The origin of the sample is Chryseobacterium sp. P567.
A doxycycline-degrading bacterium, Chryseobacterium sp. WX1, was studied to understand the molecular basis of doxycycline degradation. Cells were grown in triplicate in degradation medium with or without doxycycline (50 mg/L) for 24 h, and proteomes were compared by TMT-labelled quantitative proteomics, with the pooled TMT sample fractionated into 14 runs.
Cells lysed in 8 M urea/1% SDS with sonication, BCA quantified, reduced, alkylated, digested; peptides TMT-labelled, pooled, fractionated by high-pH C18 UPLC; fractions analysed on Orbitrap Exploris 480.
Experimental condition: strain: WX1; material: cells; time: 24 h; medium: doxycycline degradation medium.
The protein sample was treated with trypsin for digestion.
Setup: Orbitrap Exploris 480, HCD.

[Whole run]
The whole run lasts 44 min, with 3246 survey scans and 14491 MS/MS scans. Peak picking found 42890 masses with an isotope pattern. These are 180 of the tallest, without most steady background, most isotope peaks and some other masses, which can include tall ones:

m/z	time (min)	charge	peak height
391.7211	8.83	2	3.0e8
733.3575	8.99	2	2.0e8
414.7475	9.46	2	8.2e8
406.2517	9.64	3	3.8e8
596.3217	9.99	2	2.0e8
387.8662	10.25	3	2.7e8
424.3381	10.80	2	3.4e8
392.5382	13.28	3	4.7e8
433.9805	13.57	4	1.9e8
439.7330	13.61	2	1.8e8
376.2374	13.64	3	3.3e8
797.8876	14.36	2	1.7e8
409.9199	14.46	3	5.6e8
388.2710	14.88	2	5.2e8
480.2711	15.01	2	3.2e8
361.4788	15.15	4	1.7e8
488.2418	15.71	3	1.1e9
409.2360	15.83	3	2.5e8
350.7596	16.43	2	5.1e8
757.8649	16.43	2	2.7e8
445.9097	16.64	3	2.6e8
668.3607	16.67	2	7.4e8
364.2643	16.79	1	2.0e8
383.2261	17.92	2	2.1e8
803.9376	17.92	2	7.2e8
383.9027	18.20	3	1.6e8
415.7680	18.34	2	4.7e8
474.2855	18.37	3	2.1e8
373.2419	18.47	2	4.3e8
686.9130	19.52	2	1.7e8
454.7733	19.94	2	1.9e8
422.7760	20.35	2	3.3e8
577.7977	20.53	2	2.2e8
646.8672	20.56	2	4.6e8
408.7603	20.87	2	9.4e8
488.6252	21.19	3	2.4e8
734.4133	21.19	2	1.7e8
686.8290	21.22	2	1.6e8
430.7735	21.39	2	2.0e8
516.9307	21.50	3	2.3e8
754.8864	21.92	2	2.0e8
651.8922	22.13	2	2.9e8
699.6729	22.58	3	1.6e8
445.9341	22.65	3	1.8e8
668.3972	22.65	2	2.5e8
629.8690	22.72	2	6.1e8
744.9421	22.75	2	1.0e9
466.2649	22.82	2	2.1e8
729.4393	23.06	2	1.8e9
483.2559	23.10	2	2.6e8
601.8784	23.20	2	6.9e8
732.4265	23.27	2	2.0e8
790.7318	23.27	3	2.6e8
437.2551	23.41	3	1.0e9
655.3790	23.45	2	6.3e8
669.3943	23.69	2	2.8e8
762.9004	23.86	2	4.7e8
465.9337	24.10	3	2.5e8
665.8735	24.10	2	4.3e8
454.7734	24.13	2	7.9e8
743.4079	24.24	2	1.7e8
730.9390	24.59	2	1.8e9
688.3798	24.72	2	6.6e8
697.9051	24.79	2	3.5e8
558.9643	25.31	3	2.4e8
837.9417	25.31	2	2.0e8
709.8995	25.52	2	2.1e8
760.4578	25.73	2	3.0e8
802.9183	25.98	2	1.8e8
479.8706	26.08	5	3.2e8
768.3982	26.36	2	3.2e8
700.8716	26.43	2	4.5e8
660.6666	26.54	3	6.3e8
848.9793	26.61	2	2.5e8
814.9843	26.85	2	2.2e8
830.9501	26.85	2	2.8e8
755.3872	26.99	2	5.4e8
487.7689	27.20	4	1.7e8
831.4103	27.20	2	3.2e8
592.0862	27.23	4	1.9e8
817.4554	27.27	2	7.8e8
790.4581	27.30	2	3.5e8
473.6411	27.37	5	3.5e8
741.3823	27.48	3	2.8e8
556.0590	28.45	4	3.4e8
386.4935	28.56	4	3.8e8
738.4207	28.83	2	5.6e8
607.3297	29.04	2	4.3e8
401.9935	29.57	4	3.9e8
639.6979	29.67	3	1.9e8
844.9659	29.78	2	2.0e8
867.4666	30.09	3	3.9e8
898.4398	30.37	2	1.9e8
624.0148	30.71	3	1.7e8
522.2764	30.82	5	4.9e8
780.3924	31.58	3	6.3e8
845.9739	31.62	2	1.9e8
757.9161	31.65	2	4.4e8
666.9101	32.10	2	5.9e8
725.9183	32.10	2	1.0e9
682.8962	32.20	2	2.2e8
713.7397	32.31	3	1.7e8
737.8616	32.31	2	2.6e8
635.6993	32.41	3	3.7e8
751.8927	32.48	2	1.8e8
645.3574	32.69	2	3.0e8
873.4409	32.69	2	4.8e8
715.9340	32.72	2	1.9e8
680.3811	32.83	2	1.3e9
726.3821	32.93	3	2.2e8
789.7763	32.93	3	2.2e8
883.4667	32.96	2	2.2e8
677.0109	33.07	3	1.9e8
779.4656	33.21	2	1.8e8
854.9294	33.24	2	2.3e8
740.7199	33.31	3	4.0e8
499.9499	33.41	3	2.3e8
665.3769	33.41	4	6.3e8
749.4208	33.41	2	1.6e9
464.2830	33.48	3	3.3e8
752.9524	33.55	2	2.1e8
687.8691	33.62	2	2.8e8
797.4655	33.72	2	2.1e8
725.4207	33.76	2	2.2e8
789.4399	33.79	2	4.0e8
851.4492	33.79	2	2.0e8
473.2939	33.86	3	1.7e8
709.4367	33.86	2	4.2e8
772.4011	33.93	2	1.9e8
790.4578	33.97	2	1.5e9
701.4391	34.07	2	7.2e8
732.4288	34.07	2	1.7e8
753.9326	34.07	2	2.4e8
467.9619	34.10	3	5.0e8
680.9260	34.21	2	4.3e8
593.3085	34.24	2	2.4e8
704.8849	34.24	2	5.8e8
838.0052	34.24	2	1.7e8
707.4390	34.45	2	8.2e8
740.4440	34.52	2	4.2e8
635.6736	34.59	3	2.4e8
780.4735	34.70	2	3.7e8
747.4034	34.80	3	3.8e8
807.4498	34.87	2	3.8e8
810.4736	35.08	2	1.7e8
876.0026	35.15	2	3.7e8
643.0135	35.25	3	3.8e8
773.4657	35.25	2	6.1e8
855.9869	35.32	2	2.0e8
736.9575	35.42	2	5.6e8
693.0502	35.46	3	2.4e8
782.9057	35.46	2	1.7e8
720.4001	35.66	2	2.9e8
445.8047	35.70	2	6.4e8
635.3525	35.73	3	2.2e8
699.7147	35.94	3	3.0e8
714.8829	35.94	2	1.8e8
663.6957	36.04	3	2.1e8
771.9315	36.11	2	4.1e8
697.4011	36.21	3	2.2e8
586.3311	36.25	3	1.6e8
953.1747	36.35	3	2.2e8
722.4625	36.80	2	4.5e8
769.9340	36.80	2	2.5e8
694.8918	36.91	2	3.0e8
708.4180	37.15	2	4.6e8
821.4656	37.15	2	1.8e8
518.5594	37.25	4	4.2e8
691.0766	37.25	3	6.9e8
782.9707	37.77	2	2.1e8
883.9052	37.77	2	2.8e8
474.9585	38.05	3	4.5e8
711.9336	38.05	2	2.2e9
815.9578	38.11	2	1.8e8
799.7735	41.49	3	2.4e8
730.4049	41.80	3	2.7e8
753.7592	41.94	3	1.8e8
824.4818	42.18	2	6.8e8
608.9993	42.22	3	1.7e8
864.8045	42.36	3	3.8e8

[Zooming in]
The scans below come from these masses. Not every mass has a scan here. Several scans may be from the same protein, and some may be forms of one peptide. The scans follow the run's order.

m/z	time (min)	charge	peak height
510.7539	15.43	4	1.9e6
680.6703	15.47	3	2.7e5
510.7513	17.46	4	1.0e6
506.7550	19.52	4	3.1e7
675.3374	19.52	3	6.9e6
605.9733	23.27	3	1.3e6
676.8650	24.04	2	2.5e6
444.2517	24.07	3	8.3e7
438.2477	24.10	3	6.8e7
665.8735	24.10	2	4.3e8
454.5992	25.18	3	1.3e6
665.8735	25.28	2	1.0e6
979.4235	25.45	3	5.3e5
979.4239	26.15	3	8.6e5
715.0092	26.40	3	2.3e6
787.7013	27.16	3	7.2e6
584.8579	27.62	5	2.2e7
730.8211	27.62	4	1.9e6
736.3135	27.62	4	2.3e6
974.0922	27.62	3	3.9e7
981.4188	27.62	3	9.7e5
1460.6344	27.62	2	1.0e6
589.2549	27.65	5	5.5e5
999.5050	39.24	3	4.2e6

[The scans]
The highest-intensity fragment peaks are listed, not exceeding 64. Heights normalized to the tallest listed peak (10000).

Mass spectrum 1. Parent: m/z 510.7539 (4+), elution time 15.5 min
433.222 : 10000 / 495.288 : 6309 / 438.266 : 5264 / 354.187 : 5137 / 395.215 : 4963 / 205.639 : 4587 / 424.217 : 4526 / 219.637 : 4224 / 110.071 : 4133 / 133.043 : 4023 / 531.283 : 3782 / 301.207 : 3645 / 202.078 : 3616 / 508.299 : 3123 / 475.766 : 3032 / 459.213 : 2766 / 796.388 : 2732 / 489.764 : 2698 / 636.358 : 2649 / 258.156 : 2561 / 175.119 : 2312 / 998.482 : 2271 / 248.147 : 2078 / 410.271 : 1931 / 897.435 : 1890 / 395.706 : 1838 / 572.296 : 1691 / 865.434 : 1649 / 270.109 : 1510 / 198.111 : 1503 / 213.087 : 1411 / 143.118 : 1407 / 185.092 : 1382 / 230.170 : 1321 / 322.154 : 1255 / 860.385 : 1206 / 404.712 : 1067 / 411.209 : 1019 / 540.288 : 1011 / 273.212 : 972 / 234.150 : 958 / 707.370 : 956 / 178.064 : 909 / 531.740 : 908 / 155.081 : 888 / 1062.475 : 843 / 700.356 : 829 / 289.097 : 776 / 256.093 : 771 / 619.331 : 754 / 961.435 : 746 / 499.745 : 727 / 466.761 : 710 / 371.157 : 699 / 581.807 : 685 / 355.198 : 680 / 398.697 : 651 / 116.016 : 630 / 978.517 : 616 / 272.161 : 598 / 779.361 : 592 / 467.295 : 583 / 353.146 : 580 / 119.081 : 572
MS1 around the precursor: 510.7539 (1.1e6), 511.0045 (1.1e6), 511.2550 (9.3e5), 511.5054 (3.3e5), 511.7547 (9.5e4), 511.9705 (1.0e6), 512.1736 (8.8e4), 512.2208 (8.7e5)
Assignments: 433.222 is b7²⁺, 495.288 is b3, 438.266 is b2, 354.187 is b5²⁺, 395.215 is y3-CH4SO, 424.217 is b7-H2O²⁺, 219.637 is b2²⁺, 110.071 is immonium H, 133.043 is immonium C(cam), 531.283 is b9-H2O²⁺, 301.207 is b1, 508.299 is y4-CH4SO, 459.213 is y3, 796.388 is y6-CH4SO, 489.764 is b8²⁺, 636.358 is y5-CH4SO, 258.156 is y2-CH4SO, 175.119 is y1, 998.482 is y8-CH4SO, 248.147 is b3²⁺, 410.271 is a2, 897.435 is y7-CH4SO, 395.706 is b6-H2O²⁺, 572.296 is y4, 865.434 is b7, 270.109 is internal GPD, 213.087 is internal PD, 185.092 is internal PD-CO, 230.170 is tag ion, 322.154 is y2, 860.385 is y6, 404.712 is b6²⁺, 540.288 is b9²⁺, 273.212 is a1, 707.370 is b5, 531.740 is y8²⁺, 155.081 is internal GP, 1062.475 is y8, 700.356 is y5, 289.097 is internal C(+57.02)Q, 961.435 is y7, 499.745 is y8-CH4SO²⁺, 371.157 is internal GPDT, 581.807 is b10-H2O²⁺, 978.517 is b8, 272.161 is internal TGI, 467.295 is a3
Proposed sequence: (+229.16)-AHGPDTGITTC(+57.02)QLHM(+15.99)R - 99%

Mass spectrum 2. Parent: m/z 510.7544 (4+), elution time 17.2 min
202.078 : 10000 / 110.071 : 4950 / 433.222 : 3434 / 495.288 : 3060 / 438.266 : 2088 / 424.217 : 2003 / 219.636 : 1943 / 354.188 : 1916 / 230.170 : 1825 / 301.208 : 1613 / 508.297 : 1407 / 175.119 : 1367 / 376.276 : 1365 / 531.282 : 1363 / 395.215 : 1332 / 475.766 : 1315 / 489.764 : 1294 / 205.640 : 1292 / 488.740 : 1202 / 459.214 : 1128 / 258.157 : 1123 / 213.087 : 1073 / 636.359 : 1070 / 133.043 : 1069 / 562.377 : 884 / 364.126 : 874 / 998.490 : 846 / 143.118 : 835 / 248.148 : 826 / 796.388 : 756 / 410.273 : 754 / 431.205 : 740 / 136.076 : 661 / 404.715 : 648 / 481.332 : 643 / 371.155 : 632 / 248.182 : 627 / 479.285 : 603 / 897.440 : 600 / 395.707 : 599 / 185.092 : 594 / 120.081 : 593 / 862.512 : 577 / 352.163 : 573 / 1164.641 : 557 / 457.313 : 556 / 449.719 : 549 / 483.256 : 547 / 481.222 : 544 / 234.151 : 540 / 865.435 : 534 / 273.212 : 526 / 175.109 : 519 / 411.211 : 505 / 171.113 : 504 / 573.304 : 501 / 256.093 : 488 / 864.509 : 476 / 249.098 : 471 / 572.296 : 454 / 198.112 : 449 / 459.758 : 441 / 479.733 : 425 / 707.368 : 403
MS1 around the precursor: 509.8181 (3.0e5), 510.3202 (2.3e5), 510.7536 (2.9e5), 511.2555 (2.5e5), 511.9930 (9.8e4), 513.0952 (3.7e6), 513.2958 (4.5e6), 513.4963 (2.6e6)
The same precursor as scan 1, but 2 min later. Recurring here: that scan's b5²⁺, b6²⁺, b7, b7²⁺, b8²⁺, y1, y3 and y4.
Assignments: 110.071 is immonium H, 433.222 is b7²⁺, 495.288 is b3, 438.266 is b2, 424.217 is b7-H2O²⁺, 219.636 is b2²⁺, 354.188 is b5²⁺, 230.170 is tag ion, 301.208 is b1, 508.297 is y4-CH4SO, 175.119 is y1, 531.282 is b9-H2O²⁺, 395.215 is y3-CH4SO, 489.764 is b8²⁺, 459.214 is y3, 258.157 is y2-CH4SO, 213.087 is internal PD, 636.359 is y5-CH4SO, 133.043 is immonium C(cam), 998.490 is y8-CH4SO, 143.118 is internal GI-CO, 248.148 is b3²⁺, 796.388 is y6-CH4SO, 410.273 is a2, 404.715 is b6²⁺, 371.155 is internal GPDT, 897.440 is y7-CH4SO, 395.707 is b6-H2O²⁺, 185.092 is internal PD-CO, 481.222 is y7²⁺, 865.435 is b7, 273.212 is a1, 171.113 is internal GI, 572.296 is y4, 707.368 is b5
Proposed sequence: (+229.16)-AHGPDTGITTC(+57.02)QLHM(+15.99)R - 99%

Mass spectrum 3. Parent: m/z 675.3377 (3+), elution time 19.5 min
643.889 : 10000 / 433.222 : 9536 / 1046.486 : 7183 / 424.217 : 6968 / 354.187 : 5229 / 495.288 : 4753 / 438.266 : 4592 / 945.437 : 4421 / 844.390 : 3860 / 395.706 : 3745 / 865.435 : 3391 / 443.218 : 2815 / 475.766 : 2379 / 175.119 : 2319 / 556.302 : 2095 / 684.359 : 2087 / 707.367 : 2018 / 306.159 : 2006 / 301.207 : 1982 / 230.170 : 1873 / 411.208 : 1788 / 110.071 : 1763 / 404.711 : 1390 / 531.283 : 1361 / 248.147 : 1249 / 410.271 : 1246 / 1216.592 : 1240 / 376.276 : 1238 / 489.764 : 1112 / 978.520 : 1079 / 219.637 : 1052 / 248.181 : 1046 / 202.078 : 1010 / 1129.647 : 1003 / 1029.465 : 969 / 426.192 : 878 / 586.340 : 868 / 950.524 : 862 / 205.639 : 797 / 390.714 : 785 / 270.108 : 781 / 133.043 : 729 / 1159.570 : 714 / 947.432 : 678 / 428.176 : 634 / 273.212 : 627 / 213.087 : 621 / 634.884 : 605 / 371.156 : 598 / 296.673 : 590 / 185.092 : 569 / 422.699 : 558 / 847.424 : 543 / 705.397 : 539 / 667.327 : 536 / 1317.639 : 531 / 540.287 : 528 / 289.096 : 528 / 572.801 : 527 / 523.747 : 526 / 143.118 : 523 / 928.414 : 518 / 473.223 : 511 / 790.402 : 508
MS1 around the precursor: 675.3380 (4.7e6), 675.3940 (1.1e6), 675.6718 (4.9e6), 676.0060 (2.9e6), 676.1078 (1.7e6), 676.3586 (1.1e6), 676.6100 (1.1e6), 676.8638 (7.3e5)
Compared with scan 1, the neutral mass is about 16.00 Da lighter. The peaks in common include that scan's b5²⁺, b6²⁺, b7, b7²⁺, b8, b8²⁺, b9²⁺ and y1. Shifted by that mass: scan 1's y2 to 306.159, y3 to 443.218, y4 to 556.302, y5 to 684.359, y6 to 844.390.
Assignments: 433.222 is b7²⁺, 1046.486 is y8, 424.217 is b7-H2O²⁺, 354.187 is b5²⁺, 495.288 is b3, 438.266 is b2, 945.437 is y7, 844.390 is y6, 395.706 is b6-H2O²⁺, 865.435 is b7, 443.218 is y3, 175.119 is y1, 556.302 is y4, 684.359 is y5, 707.367 is b5, 306.159 is y2, 301.207 is b1, 230.170 is tag ion, 110.071 is immonium H, 404.711 is b6²⁺, 531.283 is b9-H2O²⁺, 248.147 is b3²⁺, 410.271 is a2, 1216.592 is y10, 489.764 is b8²⁺, 978.520 is b8, 219.637 is b2²⁺, 1029.465 is y8-NH3, 426.192 is y3-NH3, 950.524 is a8, 270.108 is internal GPD, 133.043 is immonium C(cam), 1159.570 is y9, 273.212 is a1, 213.087 is internal PD, 371.156 is internal GPDT, 296.673 is b4²⁺, 185.092 is internal PD-CO, 422.699 is y6²⁺, 847.424 is b7-H2O, 1317.639 is y11, 540.287 is b9²⁺, 289.096 is internal C(+57.02)Q, 523.747 is y8²⁺, 928.414 is y7-NH3, 473.223 is y7²⁺, 790.402 is b6-H2O
Proposed sequence: (+229.16)-AHGPDTGITTC(+57.02)QLHMR - 99%

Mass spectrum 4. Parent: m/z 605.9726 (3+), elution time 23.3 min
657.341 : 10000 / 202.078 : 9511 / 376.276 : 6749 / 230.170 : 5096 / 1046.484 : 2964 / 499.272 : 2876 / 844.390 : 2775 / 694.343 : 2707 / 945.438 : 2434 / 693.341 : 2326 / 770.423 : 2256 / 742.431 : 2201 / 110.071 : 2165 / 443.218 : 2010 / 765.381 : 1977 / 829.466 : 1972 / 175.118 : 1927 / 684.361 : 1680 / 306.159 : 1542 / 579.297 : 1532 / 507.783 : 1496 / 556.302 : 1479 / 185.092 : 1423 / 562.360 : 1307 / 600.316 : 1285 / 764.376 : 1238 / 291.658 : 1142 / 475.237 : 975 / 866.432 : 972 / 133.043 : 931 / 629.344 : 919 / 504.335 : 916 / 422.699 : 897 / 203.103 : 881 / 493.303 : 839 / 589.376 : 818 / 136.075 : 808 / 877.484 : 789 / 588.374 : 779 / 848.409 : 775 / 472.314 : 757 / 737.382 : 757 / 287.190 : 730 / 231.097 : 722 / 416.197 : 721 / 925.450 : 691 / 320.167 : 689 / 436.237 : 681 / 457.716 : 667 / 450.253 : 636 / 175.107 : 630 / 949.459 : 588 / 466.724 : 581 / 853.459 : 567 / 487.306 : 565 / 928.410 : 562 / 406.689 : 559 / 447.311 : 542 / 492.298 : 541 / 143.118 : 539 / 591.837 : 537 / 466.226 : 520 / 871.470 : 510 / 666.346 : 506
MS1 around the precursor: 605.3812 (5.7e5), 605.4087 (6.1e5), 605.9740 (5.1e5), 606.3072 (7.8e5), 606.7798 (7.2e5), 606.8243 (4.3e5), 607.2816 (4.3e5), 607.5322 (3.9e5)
Compared with scan 3, the neutral mass is about 208.10 Da lighter. Recurring here: that scan's y2, y3, y4, y5, y6, y6²⁺, y7 and y8. Shifted by that mass: that scan's b3 to 287.190 (b1 here), b5 to 499.272 (b3 here), b7 to 657.341 (b5 here), b8 to 770.423 (b6 here).
Assignments: 657.341 is b5, 230.170 is tag ion, 1046.484 is y8, 499.272 is b3, 844.390 is y6, 945.438 is y7, 770.423 is b6, 742.431 is a6, 110.071 is immonium H, 443.218 is y3, 175.118 is y1, 684.361 is y5, 306.159 is y2, 556.302 is y4, 600.316 is b4, 133.043 is immonium C(cam), 629.344 is a5, 422.699 is y6²⁺, 287.190 is b1, 853.459 is b7-H2O, 928.410 is y7-NH3, 871.470 is b7
Proposed sequence: (+229.16)-GPDTGITTC(+57.02)QLHMR - 99%

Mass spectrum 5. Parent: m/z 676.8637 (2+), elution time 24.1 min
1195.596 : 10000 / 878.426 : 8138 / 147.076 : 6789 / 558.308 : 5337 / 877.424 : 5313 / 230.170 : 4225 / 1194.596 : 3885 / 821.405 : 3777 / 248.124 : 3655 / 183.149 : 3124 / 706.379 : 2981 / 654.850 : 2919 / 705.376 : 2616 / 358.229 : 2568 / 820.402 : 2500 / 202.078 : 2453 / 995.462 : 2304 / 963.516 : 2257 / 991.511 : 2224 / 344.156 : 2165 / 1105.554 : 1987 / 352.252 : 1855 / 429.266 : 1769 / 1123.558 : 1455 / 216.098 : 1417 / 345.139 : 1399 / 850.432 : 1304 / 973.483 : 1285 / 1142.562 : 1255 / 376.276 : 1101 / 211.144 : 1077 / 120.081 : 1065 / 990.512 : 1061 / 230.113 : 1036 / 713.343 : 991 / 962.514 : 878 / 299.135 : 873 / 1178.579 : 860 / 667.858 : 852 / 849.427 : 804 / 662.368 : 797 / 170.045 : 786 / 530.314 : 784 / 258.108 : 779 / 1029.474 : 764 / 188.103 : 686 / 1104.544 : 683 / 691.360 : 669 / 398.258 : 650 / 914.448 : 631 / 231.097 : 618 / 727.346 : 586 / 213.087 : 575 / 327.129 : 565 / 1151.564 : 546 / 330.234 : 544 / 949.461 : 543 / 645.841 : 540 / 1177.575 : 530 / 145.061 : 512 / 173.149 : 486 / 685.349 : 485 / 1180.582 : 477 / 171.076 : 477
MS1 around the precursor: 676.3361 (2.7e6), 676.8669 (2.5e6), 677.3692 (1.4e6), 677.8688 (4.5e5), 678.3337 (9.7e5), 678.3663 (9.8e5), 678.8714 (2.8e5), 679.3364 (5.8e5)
Assignments: no assignments
Proposed sequence: not identified

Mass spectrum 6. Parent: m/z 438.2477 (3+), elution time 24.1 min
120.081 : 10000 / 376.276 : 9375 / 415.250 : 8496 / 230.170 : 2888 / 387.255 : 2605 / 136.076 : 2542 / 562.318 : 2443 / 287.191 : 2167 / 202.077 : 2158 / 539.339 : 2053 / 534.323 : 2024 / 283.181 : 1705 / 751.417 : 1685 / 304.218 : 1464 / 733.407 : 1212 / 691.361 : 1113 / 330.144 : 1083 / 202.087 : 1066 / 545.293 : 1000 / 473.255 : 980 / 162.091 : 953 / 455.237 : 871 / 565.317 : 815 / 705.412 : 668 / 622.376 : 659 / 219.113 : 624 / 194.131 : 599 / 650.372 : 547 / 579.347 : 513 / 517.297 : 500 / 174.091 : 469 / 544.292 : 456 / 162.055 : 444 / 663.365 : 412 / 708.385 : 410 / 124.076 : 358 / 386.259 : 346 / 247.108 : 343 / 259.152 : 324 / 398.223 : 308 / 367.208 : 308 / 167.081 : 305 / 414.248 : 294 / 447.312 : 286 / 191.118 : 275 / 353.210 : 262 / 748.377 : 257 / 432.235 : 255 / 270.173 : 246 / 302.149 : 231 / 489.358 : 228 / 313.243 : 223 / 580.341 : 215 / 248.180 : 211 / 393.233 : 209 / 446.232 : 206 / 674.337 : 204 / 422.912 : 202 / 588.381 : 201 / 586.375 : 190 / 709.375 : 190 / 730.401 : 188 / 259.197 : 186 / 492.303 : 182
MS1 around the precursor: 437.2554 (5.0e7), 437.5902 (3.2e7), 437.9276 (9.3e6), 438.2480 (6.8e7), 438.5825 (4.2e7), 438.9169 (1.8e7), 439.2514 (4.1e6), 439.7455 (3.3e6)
Assignments: 120.081 is immonium F, 376.276 is y1, 415.250 is b2, 230.170 is tag ion, 387.255 is a2, 136.076 is immonium Y, 562.318 is b3, 287.191 is b1, 539.339 is y2, 534.323 is a3, 751.417 is y4, 733.407 is y4-H2O, 691.361 is b4, 545.293 is b3-NH3, 622.376 is y3, 219.113 is internal T(-18.01)Y-CO, 663.365 is a4, 247.108 is internal T(-18.01)Y, 398.223 is b2-NH3, 367.208 is y4-H2O²⁺, 270.173 is y2²⁺, 674.337 is b4-NH3, 259.197 is a1
Proposed sequence: (+229.16)-GQFET(-18.01)YK(+229.16) - 90%

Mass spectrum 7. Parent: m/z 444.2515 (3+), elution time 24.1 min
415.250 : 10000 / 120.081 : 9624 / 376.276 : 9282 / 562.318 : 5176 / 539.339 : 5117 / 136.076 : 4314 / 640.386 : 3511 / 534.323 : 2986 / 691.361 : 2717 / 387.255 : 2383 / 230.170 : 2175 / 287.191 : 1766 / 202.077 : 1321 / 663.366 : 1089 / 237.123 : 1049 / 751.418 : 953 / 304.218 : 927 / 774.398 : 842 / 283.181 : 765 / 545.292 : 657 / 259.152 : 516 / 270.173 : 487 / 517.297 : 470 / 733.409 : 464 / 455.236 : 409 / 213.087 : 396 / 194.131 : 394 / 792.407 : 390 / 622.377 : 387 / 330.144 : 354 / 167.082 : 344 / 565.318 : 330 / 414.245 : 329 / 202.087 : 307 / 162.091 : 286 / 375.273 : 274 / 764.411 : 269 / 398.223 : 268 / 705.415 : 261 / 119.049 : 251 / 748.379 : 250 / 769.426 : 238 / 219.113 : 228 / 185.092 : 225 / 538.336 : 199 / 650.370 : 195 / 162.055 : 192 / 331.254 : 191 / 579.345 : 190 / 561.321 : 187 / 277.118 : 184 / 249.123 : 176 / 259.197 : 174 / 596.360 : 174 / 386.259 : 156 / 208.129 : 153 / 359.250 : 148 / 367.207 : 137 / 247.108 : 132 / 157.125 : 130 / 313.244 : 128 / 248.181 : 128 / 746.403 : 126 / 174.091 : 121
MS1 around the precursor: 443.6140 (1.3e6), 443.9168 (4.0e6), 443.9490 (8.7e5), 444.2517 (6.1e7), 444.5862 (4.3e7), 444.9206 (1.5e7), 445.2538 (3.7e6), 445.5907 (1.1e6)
Compared with scan 6, this peptide measures about 18.01 Da heavier. The peaks in common include that scan's b1, b2, b3, b4, y1, y2 and y2²⁺. Moved by the same mass: scan 6's y3 to 640.386, y4 to 769.426.
Assignments: 415.250 is b2, 120.081 is immonium F, 376.276 is y1, 562.318 is b3, 539.339 is y2, 136.076 is immonium Y, 640.386 is y3, 534.323 is a3, 691.361 is b4, 387.255 is a2, 230.170 is tag ion, 287.191 is b1, 663.366 is a4, 751.418 is y4-H2O, 774.398 is b5-H2O, 545.292 is b3-NH3, 270.173 is y2²⁺, 792.407 is b5, 622.377 is y3-H2O, 764.411 is a5, 398.223 is b2-NH3, 769.426 is y4, 277.118 is internal FE, 249.123 is internal FE-CO, 259.197 is a1, 359.250 is y1-NH3
Proposed sequence: (+229.16)-GQFETYK(+229.16) - 99%

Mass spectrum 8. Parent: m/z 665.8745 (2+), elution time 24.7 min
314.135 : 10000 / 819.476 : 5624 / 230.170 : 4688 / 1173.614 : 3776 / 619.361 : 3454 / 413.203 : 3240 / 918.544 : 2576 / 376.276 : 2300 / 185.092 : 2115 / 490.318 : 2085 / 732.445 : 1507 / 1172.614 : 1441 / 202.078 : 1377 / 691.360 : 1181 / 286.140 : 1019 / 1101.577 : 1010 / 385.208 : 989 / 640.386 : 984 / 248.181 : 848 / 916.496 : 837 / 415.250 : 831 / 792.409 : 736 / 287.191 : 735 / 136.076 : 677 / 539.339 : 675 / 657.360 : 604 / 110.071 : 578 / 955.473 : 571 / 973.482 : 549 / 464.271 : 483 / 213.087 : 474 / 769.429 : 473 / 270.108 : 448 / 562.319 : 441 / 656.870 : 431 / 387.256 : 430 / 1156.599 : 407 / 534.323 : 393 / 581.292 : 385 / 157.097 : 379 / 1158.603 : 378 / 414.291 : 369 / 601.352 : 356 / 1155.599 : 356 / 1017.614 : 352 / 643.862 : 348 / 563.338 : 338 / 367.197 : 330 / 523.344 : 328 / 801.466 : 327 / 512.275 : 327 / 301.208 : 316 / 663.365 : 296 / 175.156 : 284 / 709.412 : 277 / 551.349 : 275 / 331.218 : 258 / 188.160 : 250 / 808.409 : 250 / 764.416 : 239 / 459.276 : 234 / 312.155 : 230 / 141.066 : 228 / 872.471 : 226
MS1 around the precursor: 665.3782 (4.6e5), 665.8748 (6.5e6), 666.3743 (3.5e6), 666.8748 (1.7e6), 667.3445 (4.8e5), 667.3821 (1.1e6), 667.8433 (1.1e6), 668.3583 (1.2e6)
The same neutral mass as scan 7, at another charge. The peaks in common include that scan's b2, b3, b4, b5, y1, y2, y3 and y4.
Assignments: 230.170 is tag ion, 376.276 is y1, 691.360 is b4, 640.386 is y3, 916.496 is y5, 415.250 is b2, 792.409 is b5, 287.191 is b1, 136.076 is immonium Y, 539.339 is y2, 657.360 is parent-NH3²⁺, 955.473 is b6, 769.429 is y4, 562.319 is b3, 656.870 is parent-H2O²⁺, 387.256 is a2, 534.323 is a3, 663.365 is a4, 764.416 is a5
Proposed sequence: (+229.16)-GQFETYK(+229.16) - 99%

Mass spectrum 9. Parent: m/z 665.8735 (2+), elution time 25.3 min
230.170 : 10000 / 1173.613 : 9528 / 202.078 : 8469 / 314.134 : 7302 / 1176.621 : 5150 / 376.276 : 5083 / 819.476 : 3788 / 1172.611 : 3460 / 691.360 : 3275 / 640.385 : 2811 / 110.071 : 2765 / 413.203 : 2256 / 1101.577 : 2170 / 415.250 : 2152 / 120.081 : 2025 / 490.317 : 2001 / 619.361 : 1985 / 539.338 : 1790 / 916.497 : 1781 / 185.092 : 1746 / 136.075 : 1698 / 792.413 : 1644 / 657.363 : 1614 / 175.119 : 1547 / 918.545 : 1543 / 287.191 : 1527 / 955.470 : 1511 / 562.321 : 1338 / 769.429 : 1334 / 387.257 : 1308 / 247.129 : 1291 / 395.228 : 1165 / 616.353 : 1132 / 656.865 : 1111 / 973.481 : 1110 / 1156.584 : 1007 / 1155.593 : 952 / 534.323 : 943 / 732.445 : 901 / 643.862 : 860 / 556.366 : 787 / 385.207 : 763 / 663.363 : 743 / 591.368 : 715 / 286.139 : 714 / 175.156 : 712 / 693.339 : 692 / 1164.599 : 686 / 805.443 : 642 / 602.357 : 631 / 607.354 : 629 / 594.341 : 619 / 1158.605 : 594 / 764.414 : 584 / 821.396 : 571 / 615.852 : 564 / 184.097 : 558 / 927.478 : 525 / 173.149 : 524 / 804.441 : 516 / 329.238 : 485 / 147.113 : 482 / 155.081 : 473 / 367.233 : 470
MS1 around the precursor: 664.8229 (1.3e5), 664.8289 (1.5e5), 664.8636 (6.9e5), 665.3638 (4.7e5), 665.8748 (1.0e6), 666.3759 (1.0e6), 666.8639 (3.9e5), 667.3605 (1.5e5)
The same neutral mass as scan 7, at another charge. The peaks in common include scan 7's b2, b3, b4, b5, y1, y2, y3 and y4.
Assignments: 230.170 is tag ion, 376.276 is y1, 691.360 is b4, 640.385 is y3, 415.250 is b2, 120.081 is immonium F, 539.338 is y2, 916.497 is y5, 136.075 is immonium Y, 792.413 is b5, 657.363 is parent-NH3²⁺, 287.191 is b1, 955.470 is b6, 562.321 is b3, 769.429 is y4, 387.257 is a2, 656.865 is parent-H2O²⁺, 534.323 is a3, 663.363 is a4, 764.414 is a5, 927.478 is a6
Proposed sequence: (+229.16)-GQFETYK(+229.16) - 99%

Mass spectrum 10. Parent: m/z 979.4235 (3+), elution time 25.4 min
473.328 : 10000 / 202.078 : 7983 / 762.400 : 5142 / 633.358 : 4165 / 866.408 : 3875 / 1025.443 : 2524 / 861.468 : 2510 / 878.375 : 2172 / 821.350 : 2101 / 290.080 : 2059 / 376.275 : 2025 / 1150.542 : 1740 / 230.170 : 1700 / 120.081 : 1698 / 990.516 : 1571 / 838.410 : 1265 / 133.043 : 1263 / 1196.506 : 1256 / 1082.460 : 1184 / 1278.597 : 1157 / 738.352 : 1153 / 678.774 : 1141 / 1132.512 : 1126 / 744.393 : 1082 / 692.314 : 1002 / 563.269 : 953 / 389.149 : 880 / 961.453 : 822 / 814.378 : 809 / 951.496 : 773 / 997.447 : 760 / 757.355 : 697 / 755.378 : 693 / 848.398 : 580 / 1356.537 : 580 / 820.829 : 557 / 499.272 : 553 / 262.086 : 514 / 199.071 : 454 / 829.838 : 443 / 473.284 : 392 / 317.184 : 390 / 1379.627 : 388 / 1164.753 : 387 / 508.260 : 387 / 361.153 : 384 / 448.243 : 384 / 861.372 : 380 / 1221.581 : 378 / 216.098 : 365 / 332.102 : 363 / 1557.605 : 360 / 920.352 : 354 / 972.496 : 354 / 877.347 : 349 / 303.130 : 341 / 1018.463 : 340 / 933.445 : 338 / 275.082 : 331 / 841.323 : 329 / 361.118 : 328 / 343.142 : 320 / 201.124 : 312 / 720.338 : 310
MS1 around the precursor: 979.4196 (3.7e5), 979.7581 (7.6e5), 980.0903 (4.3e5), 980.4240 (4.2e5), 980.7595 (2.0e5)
Assignments: 473.328 is y2, 762.400 is y4, 633.358 is y3, 1025.443 is b7, 861.468 is y5, 878.375 is b6, 821.350 is b5, 290.080 is internal C(+57.02)E, 376.275 is y1, 1150.542 is y7, 230.170 is tag ion, 120.081 is immonium F, 990.516 is y6, 133.043 is immonium C(cam), 1196.506 is b9, 1082.460 is b8, 1278.597 is y9, 1132.512 is b9-CH4SO, 744.393 is y4-H2O, 692.314 is b4, 563.269 is b3, 389.149 is internal C(+57.02)EV, 814.378 is b6-CH4SO, 997.447 is a7, 757.355 is b5-CH4SO, 1356.537 is b10, 499.272 is b3-CH4SO, 262.086 is internal C(+57.02)E-CO, 317.184 is y3²⁺, 448.243 is b2, 1221.581 is y8, 216.098 is internal NT, 332.102 is internal GNC(+57.02), 1557.605 is b12, 972.496 is y6-H2O, 303.130 is internal SNT, 1018.463 is b8-CH4SO, 275.082 is internal NC(+57.02), 361.118 is internal AC(+57.02)E
Proposed sequence: (+229.16)-AM(+15.99)DEEGFGNC(+57.02)SNTGAC(+57.02)EVEC(+57.02)PK(+229.16) - 99%

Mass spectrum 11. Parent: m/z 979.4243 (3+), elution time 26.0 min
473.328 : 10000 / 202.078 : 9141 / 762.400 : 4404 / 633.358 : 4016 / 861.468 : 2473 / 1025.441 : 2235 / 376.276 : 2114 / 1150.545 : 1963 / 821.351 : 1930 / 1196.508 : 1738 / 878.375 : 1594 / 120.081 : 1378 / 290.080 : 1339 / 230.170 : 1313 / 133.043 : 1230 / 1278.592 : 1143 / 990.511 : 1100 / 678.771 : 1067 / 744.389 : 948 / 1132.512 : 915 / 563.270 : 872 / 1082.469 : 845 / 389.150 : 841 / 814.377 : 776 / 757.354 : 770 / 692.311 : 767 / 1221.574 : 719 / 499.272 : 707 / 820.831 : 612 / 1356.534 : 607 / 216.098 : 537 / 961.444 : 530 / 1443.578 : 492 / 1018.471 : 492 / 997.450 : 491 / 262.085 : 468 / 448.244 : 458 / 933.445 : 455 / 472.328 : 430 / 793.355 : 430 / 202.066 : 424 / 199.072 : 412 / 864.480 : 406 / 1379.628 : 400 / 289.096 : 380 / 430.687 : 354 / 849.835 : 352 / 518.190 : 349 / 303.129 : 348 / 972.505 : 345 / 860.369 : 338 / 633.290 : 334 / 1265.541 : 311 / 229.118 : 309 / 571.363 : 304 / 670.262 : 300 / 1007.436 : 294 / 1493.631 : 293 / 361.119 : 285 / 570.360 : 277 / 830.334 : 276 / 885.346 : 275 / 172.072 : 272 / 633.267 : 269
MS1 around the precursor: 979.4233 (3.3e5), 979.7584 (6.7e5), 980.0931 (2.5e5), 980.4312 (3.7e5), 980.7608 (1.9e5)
The same precursor as scan 10. The peaks in common include scan 10's y2, y3, y4, y5, y6, y7, y8 and y9.
Assignments: 473.328 is y2, 762.400 is y4, 633.358 is y3, 861.468 is y5, 1025.441 is b7, 376.276 is y1, 1150.545 is y7, 821.351 is b5, 1196.508 is b9, 878.375 is b6, 120.081 is immonium F, 290.080 is internal C(+57.02)E, 230.170 is tag ion, 133.043 is immonium C(cam), 1278.592 is y9, 990.511 is y6, 744.389 is y4-H2O, 1132.512 is b9-CH4SO, 563.270 is b3, 1082.469 is b8, 389.150 is internal C(+57.02)EV, 814.377 is b6-CH4SO, 757.354 is b5-CH4SO, 692.311 is b4, 1221.574 is y8, 499.272 is b3-CH4SO, 1356.534 is b10, 216.098 is internal NT, 961.444 is b7-CH4SO, 1443.578 is b11, 1018.471 is b8-CH4SO, 997.450 is a7, 262.085 is internal C(+57.02)E-CO, 448.244 is b2, 793.355 is a5, 289.096 is internal GAC(+57.02), 518.190 is internal C(+57.02)EVE, 303.129 is internal SNT, 972.505 is y6-H2O, 860.369 is b6-H2O, 229.118 is internal EV, 1007.436 is b7-H2O, 361.119 is internal AC(+57.02)E, 172.072 is internal GN
Proposed sequence: (+229.16)-AM(+15.99)DEEGFGNC(+57.02)SNTGAC(+57.02)EVEC(+57.02)PK(+229.16) - 99%

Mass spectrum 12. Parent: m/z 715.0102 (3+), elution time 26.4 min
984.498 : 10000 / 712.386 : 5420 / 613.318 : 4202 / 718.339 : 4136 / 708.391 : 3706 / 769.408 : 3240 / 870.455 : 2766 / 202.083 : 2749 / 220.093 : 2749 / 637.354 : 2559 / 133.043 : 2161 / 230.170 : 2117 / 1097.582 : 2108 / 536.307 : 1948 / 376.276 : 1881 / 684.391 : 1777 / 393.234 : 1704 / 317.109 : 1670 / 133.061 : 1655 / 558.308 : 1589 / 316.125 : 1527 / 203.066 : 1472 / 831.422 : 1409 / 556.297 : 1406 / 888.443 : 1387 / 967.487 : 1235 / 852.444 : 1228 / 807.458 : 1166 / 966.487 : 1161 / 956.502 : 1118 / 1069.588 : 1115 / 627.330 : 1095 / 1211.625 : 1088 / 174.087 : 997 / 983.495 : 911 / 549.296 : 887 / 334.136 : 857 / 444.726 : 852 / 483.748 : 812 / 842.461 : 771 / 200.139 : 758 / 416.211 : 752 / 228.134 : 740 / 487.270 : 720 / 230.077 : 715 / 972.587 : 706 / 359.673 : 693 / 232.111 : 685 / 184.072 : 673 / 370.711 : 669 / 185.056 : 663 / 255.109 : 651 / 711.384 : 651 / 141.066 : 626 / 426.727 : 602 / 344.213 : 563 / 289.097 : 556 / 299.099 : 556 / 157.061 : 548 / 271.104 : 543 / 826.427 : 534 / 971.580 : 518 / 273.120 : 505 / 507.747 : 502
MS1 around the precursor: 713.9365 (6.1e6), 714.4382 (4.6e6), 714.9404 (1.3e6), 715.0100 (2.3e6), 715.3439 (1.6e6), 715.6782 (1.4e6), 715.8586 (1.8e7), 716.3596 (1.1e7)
Assignments: 718.339 is b5, 708.391 is y4, 637.354 is y3, 133.043 is immonium C(cam), 230.170 is tag ion, 536.307 is y2, 376.276 is y1, 558.308 is b4, 831.422 is b6, 888.443 is b7, 967.487 is y6, 807.458 is y5, 487.270 is b3, 289.097 is internal C(+57.02)GA
Proposed sequence: (+229.16)-DAAAC(+57.02)IGC(+57.02)GAC(+57.02)VATC(+57.02)K(+229.16) - 99%

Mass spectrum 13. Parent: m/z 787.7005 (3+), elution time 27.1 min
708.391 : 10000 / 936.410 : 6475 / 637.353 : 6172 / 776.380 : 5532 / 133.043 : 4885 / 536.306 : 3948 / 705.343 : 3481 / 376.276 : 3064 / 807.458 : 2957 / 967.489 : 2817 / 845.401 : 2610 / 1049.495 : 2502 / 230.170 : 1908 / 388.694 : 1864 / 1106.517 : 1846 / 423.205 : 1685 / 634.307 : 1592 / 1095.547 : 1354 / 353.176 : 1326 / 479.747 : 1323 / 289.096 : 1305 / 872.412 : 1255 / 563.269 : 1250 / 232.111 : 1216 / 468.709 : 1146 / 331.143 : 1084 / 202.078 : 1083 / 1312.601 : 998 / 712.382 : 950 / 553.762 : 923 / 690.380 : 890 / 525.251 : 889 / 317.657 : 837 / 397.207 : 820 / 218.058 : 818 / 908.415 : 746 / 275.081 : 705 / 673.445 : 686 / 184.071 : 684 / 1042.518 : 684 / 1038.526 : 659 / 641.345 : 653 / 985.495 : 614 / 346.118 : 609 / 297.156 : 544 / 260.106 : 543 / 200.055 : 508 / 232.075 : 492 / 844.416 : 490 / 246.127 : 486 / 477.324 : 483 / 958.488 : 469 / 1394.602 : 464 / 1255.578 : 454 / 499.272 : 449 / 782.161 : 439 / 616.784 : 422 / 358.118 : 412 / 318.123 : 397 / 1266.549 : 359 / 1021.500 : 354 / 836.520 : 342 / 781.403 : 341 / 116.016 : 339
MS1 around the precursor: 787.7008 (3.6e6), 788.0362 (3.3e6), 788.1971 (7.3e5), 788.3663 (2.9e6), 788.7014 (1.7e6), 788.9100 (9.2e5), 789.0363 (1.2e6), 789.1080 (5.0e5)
Against scan 12, the neutral mass is about 218.07 Da heavier. Recurring here: that scan's y1, y2, y3, y4, y5 and y6. Shifted by that mass: scan 12's b3 to 705.343 (b5 here), b4 to 776.380 (b6 here), b5 to 936.410 (b7 here), b6 to 1049.495 (b8 here), b7 to 1106.517 (b9 here).
Assignments: 708.391 is y4, 936.410 is b7, 637.353 is y3, 776.380 is b6, 133.043 is immonium C(cam), 536.306 is y2, 705.343 is b5, 376.276 is y1, 807.458 is y5, 967.489 is y6, 1049.495 is b8, 230.170 is tag ion, 1106.517 is b9, 634.307 is b4, 1095.547 is y8, 289.096 is internal C(+57.02)GA, 872.412 is b7-CH4SO, 563.269 is b3, 232.111 is internal C(+57.02)V-CO, 331.143 is internal C(+57.02)IG, 1312.601 is y10, 712.382 is b6-CH4SO, 690.380 is y4-H2O, 218.058 is internal GC(+57.02), 908.415 is a7, 275.081 is internal GC(+57.02)G, 1042.518 is b9-CH4SO, 1038.526 is y7, 641.345 is b5-CH4SO, 985.495 is b8-CH4SO, 346.118 is internal GC(+57.02)GA, 260.106 is internal C(+57.02)V, 232.075 is internal AC(+57.02), 1394.602 is b12, 1255.578 is y9, 499.272 is b3-CH4SO, 1266.549 is b10, 1021.500 is y7-NH3
Proposed sequence: (+229.16)-AM(+15.99)DAAAC(+57.02)IGC(+57.02)GAC(+57.02)VATC(+57.02)K(+229.16) - 99%

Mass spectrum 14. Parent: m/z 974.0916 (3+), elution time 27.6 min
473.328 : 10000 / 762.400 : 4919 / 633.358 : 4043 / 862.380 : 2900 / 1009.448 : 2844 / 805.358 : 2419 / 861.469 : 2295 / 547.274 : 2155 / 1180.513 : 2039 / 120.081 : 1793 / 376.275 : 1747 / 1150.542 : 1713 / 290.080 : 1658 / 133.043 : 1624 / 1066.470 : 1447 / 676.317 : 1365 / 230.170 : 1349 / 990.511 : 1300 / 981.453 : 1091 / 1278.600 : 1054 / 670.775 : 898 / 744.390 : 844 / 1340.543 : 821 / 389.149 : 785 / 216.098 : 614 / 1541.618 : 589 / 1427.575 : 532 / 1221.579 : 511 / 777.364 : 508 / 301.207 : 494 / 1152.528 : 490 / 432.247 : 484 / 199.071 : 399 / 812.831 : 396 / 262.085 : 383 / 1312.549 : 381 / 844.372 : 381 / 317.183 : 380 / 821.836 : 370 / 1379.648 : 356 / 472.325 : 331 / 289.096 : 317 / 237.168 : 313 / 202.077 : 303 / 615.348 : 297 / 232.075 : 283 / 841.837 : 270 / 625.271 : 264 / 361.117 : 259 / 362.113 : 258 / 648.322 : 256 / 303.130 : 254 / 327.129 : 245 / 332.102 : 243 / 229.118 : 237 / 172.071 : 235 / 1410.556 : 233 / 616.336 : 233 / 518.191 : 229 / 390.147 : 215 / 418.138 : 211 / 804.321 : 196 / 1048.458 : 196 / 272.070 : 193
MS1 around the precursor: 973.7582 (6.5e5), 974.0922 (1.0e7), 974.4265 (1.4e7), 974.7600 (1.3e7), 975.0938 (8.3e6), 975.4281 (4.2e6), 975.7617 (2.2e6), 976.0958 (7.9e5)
Against scan 10, the neutral mass is about 16.00 Da lighter. Recurring here: that scan's y3, y3²⁺, y4, y5, y6, y7, y8 and y9. Shifted by that mass: scan 10's b2 to 432.247, b3 to 547.274, b4 to 676.317, b5 to 805.358, b6 to 862.380.
Assignments: 473.328 is y2, 762.400 is y4, 633.358 is y3, 862.380 is b6, 1009.448 is b7, 805.358 is b5, 861.469 is y5, 547.274 is b3, 1180.513 is b9, 120.081 is immonium F, 376.275 is y1, 1150.542 is y7, 290.080 is internal C(+57.02)E, 133.043 is immonium C(cam), 1066.470 is b8, 676.317 is b4, 230.170 is tag ion, 990.511 is y6, 981.453 is a7, 1278.600 is y9, 744.390 is y4-H2O, 1340.543 is b10, 389.149 is internal C(+57.02)EV, 216.098 is internal NT, 1541.618 is b12, 1427.575 is b11, 1221.579 is y8, 777.364 is a5, 301.207 is b1, 432.247 is b2, 262.085 is internal C(+57.02)E-CO, 1312.549 is a10, 844.372 is b6-H2O, 317.183 is y3²⁺, 1379.648 is y10, 289.096 is internal GAC(+57.02), 237.168 is y2²⁺, 615.348 is y3-H2O, 232.075 is internal AC(+57.02), 361.117 is internal AC(+57.02)E, 362.113 is internal NC(+57.02)S, 648.322 is a4, 303.130 is internal SNT, 332.102 is internal GNC(+57.02), 229.118 is internal EV, 172.071 is internal GN, 1410.556 is b11-NH3, 616.336 is y3-NH3, 518.191 is internal C(+57.02)EVE, 390.147 is internal TGAC(+57.02), 418.138 is internal GAC(+57.02)E, 1048.458 is b8-H2O, 272.070 is internal C(+57.02)E-H2O
Proposed sequence: (+229.16)-AMDEEGFGNC(+57.02)SNTGAC(+57.02)EVEC(+57.02)PK(+229.16) - 99%

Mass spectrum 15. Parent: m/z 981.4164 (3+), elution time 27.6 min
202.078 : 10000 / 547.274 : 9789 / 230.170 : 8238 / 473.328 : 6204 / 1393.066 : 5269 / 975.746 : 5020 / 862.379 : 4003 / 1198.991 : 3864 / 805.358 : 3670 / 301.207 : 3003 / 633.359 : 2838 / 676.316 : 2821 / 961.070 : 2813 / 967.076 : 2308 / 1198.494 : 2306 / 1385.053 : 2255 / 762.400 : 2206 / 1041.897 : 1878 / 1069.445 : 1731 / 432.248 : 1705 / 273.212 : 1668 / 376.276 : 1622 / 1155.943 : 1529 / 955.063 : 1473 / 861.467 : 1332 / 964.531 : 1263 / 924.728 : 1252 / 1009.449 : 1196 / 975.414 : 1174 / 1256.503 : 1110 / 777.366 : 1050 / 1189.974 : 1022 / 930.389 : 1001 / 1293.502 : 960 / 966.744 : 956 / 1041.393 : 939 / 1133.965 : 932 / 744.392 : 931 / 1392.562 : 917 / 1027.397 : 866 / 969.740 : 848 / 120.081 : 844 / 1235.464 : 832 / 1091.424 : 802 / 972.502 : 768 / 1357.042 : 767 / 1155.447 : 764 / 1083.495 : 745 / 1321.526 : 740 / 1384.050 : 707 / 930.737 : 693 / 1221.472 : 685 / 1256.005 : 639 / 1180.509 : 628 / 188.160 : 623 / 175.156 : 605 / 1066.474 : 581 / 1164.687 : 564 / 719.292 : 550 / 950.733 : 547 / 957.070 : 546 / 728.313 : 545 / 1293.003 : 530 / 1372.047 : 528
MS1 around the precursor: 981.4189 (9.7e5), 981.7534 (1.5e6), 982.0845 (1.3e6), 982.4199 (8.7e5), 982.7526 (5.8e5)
Compared with scan 14, the neutral mass is about 21.97 Da heavier. The peaks in common include that scan's b7, b8, b9, y1, y2, y3, y4 and y5.
Assignments: 547.274 is b3, 230.170 is tag ion, 473.328 is y2, 975.746 is parent-NH3³⁺, 862.379 is b6, 1198.991 is y19²⁺ iso1, 805.358 is b5, 301.207 is b1, 633.359 is y3, 676.316 is b4, 1198.494 is y19²⁺, 762.400 is y4, 1069.445 is y17²⁺, 432.248 is b2, 273.212 is a1, 376.276 is y1, 861.467 is y5, 1009.449 is b7, 975.414 is parent-H2O³⁺, 1256.503 is y20²⁺ iso1, 777.366 is a5, 1189.974 is y19-NH3²⁺, 1133.965 is y18²⁺, 744.392 is y4-H2O, 120.081 is immonium F, 1321.526 is y21²⁺, 1256.005 is y20²⁺, 1180.509 is b9, 1066.474 is b8
Proposed sequence: (+229.16)-AMDEEGFGNC(+57.02)SNTGAC(+57.02)EVEC(+57.02)PK(+229.16), carrying a sodium ion in place of a proton (+21.982 Da) at an undetermined site - 90%

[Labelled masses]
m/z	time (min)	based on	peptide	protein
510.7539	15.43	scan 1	(+229.16)-AHGPDTGITTC(+57.02)QLHM(+15.99)R	Succinate dehydrogenase/fumarate reductase iron-sulfur subunit (A0A411DIA9)
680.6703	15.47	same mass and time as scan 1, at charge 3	(+229.16)-AHGPDTGITTC(+57.02)QLHM(+15.99)R	Succinate dehydrogenase/fumarate reductase iron-sulfur subunit (A0A411DIA9)
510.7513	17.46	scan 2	(+229.16)-AHGPDTGITTC(+57.02)QLHM(+15.99)R	Succinate dehydrogenase/fumarate reductase iron-sulfur subunit (A0A411DIA9)
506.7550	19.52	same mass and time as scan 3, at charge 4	(+229.16)-AHGPDTGITTC(+57.02)QLHMR	Succinate dehydrogenase/fumarate reductase iron-sulfur subunit (A0A411DIA9)
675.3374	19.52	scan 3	(+229.16)-AHGPDTGITTC(+57.02)QLHMR	Succinate dehydrogenase/fumarate reductase iron-sulfur subunit (A0A411DIA9)
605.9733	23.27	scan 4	(+229.16)-GPDTGITTC(+57.02)QLHMR	Succinate dehydrogenase/fumarate reductase iron-sulfur subunit (A0A411DIA9)
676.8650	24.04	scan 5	no label	-
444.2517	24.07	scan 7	(+229.16)-GQFETYK(+229.16)	Succinate dehydrogenase/fumarate reductase iron-sulfur subunit (A0A411DIA9)
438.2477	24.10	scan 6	(+229.16)-GQFET(-18.01)YK(+229.16)	Succinate dehydrogenase/fumarate reductase iron-sulfur subunit (A0A411DIA9)
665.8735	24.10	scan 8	(+229.16)-GQFETYK(+229.16)	Succinate dehydrogenase/fumarate reductase iron-sulfur subunit (A0A411DIA9)
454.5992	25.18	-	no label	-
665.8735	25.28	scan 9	(+229.16)-GQFETYK(+229.16)	Succinate dehydrogenase/fumarate reductase iron-sulfur subunit (A0A411DIA9)
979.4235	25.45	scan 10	(+229.16)-AM(+15.99)DEEGFGNC(+57.02)SNTGAC(+57.02)EVEC(+57.02)PK(+229.16)	Succinate dehydrogenase/fumarate reductase iron-sulfur subunit (A0A411DIA9)
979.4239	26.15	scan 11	(+229.16)-AM(+15.99)DEEGFGNC(+57.02)SNTGAC(+57.02)EVEC(+57.02)PK(+229.16)	Succinate dehydrogenase/fumarate reductase iron-sulfur subunit (A0A411DIA9)
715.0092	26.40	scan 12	(+229.16)-DAAAC(+57.02)IGC(+57.02)GAC(+57.02)VATC(+57.02)K(+229.16)	Succinate dehydrogenase/fumarate reductase iron-sulfur subunit (A0A411DIA9)
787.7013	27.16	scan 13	(+229.16)-AM(+15.99)DAAAC(+57.02)IGC(+57.02)GAC(+57.02)VATC(+57.02)K(+229.16)	Succinate dehydrogenase/fumarate reductase iron-sulfur subunit (A0A411DIA9)
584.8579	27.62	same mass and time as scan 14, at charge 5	(+229.16)-AMDEEGFGNC(+57.02)SNTGAC(+57.02)EVEC(+57.02)PK(+229.16)	Succinate dehydrogenase/fumarate reductase iron-sulfur subunit (A0A411DIA9)
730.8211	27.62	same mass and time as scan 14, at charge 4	(+229.16)-AMDEEGFGNC(+57.02)SNTGAC(+57.02)EVEC(+57.02)PK(+229.16)	Succinate dehydrogenase/fumarate reductase iron-sulfur subunit (A0A411DIA9)
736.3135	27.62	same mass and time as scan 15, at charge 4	(+229.16)-AMDEEGFGNC(+57.02)SNTGAC(+57.02)EVEC(+57.02)PK(+229.16) plus a sodium ion in place of a proton (+21.982 Da), site not determined	Succinate dehydrogenase/fumarate reductase iron-sulfur subunit (A0A411DIA9)
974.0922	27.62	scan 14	(+229.16)-AMDEEGFGNC(+57.02)SNTGAC(+57.02)EVEC(+57.02)PK(+229.16)	Succinate dehydrogenase/fumarate reductase iron-sulfur subunit (A0A411DIA9)
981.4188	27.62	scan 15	(+229.16)-AMDEEGFGNC(+57.02)SNTGAC(+57.02)EVEC(+57.02)PK(+229.16) + a sodium ion in place of a proton (+21.982 Da) (site open)	Succinate dehydrogenase/fumarate reductase iron-sulfur subunit (A0A411DIA9)
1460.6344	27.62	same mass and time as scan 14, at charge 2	(+229.16)-AMDEEGFGNC(+57.02)SNTGAC(+57.02)EVEC(+57.02)PK(+229.16)	Succinate dehydrogenase/fumarate reductase iron-sulfur subunit (A0A411DIA9)
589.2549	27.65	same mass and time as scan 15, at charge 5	(+229.16)-AMDEEGFGNC(+57.02)SNTGAC(+57.02)EVEC(+57.02)PK(+229.16) and a sodium ion in place of a proton (+21.982 Da), position not fixed by the fragments	Succinate dehydrogenase/fumarate reductase iron-sulfur subunit (A0A411DIA9)
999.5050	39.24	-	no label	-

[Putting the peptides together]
- Scans 1, 2, 3, 4, 6, 7, 8, 9, 10, 11, 12, 13, 14 and 15: 6 peptides of Succinate dehydrogenase/fumarate reductase iron-sulfur subunit (EU348_02090, A0A411DIA9, Chryseobacterium indologenes). These scans cover residues 23-29, 80-95, 160-177 and 212-233 of its 255 residues.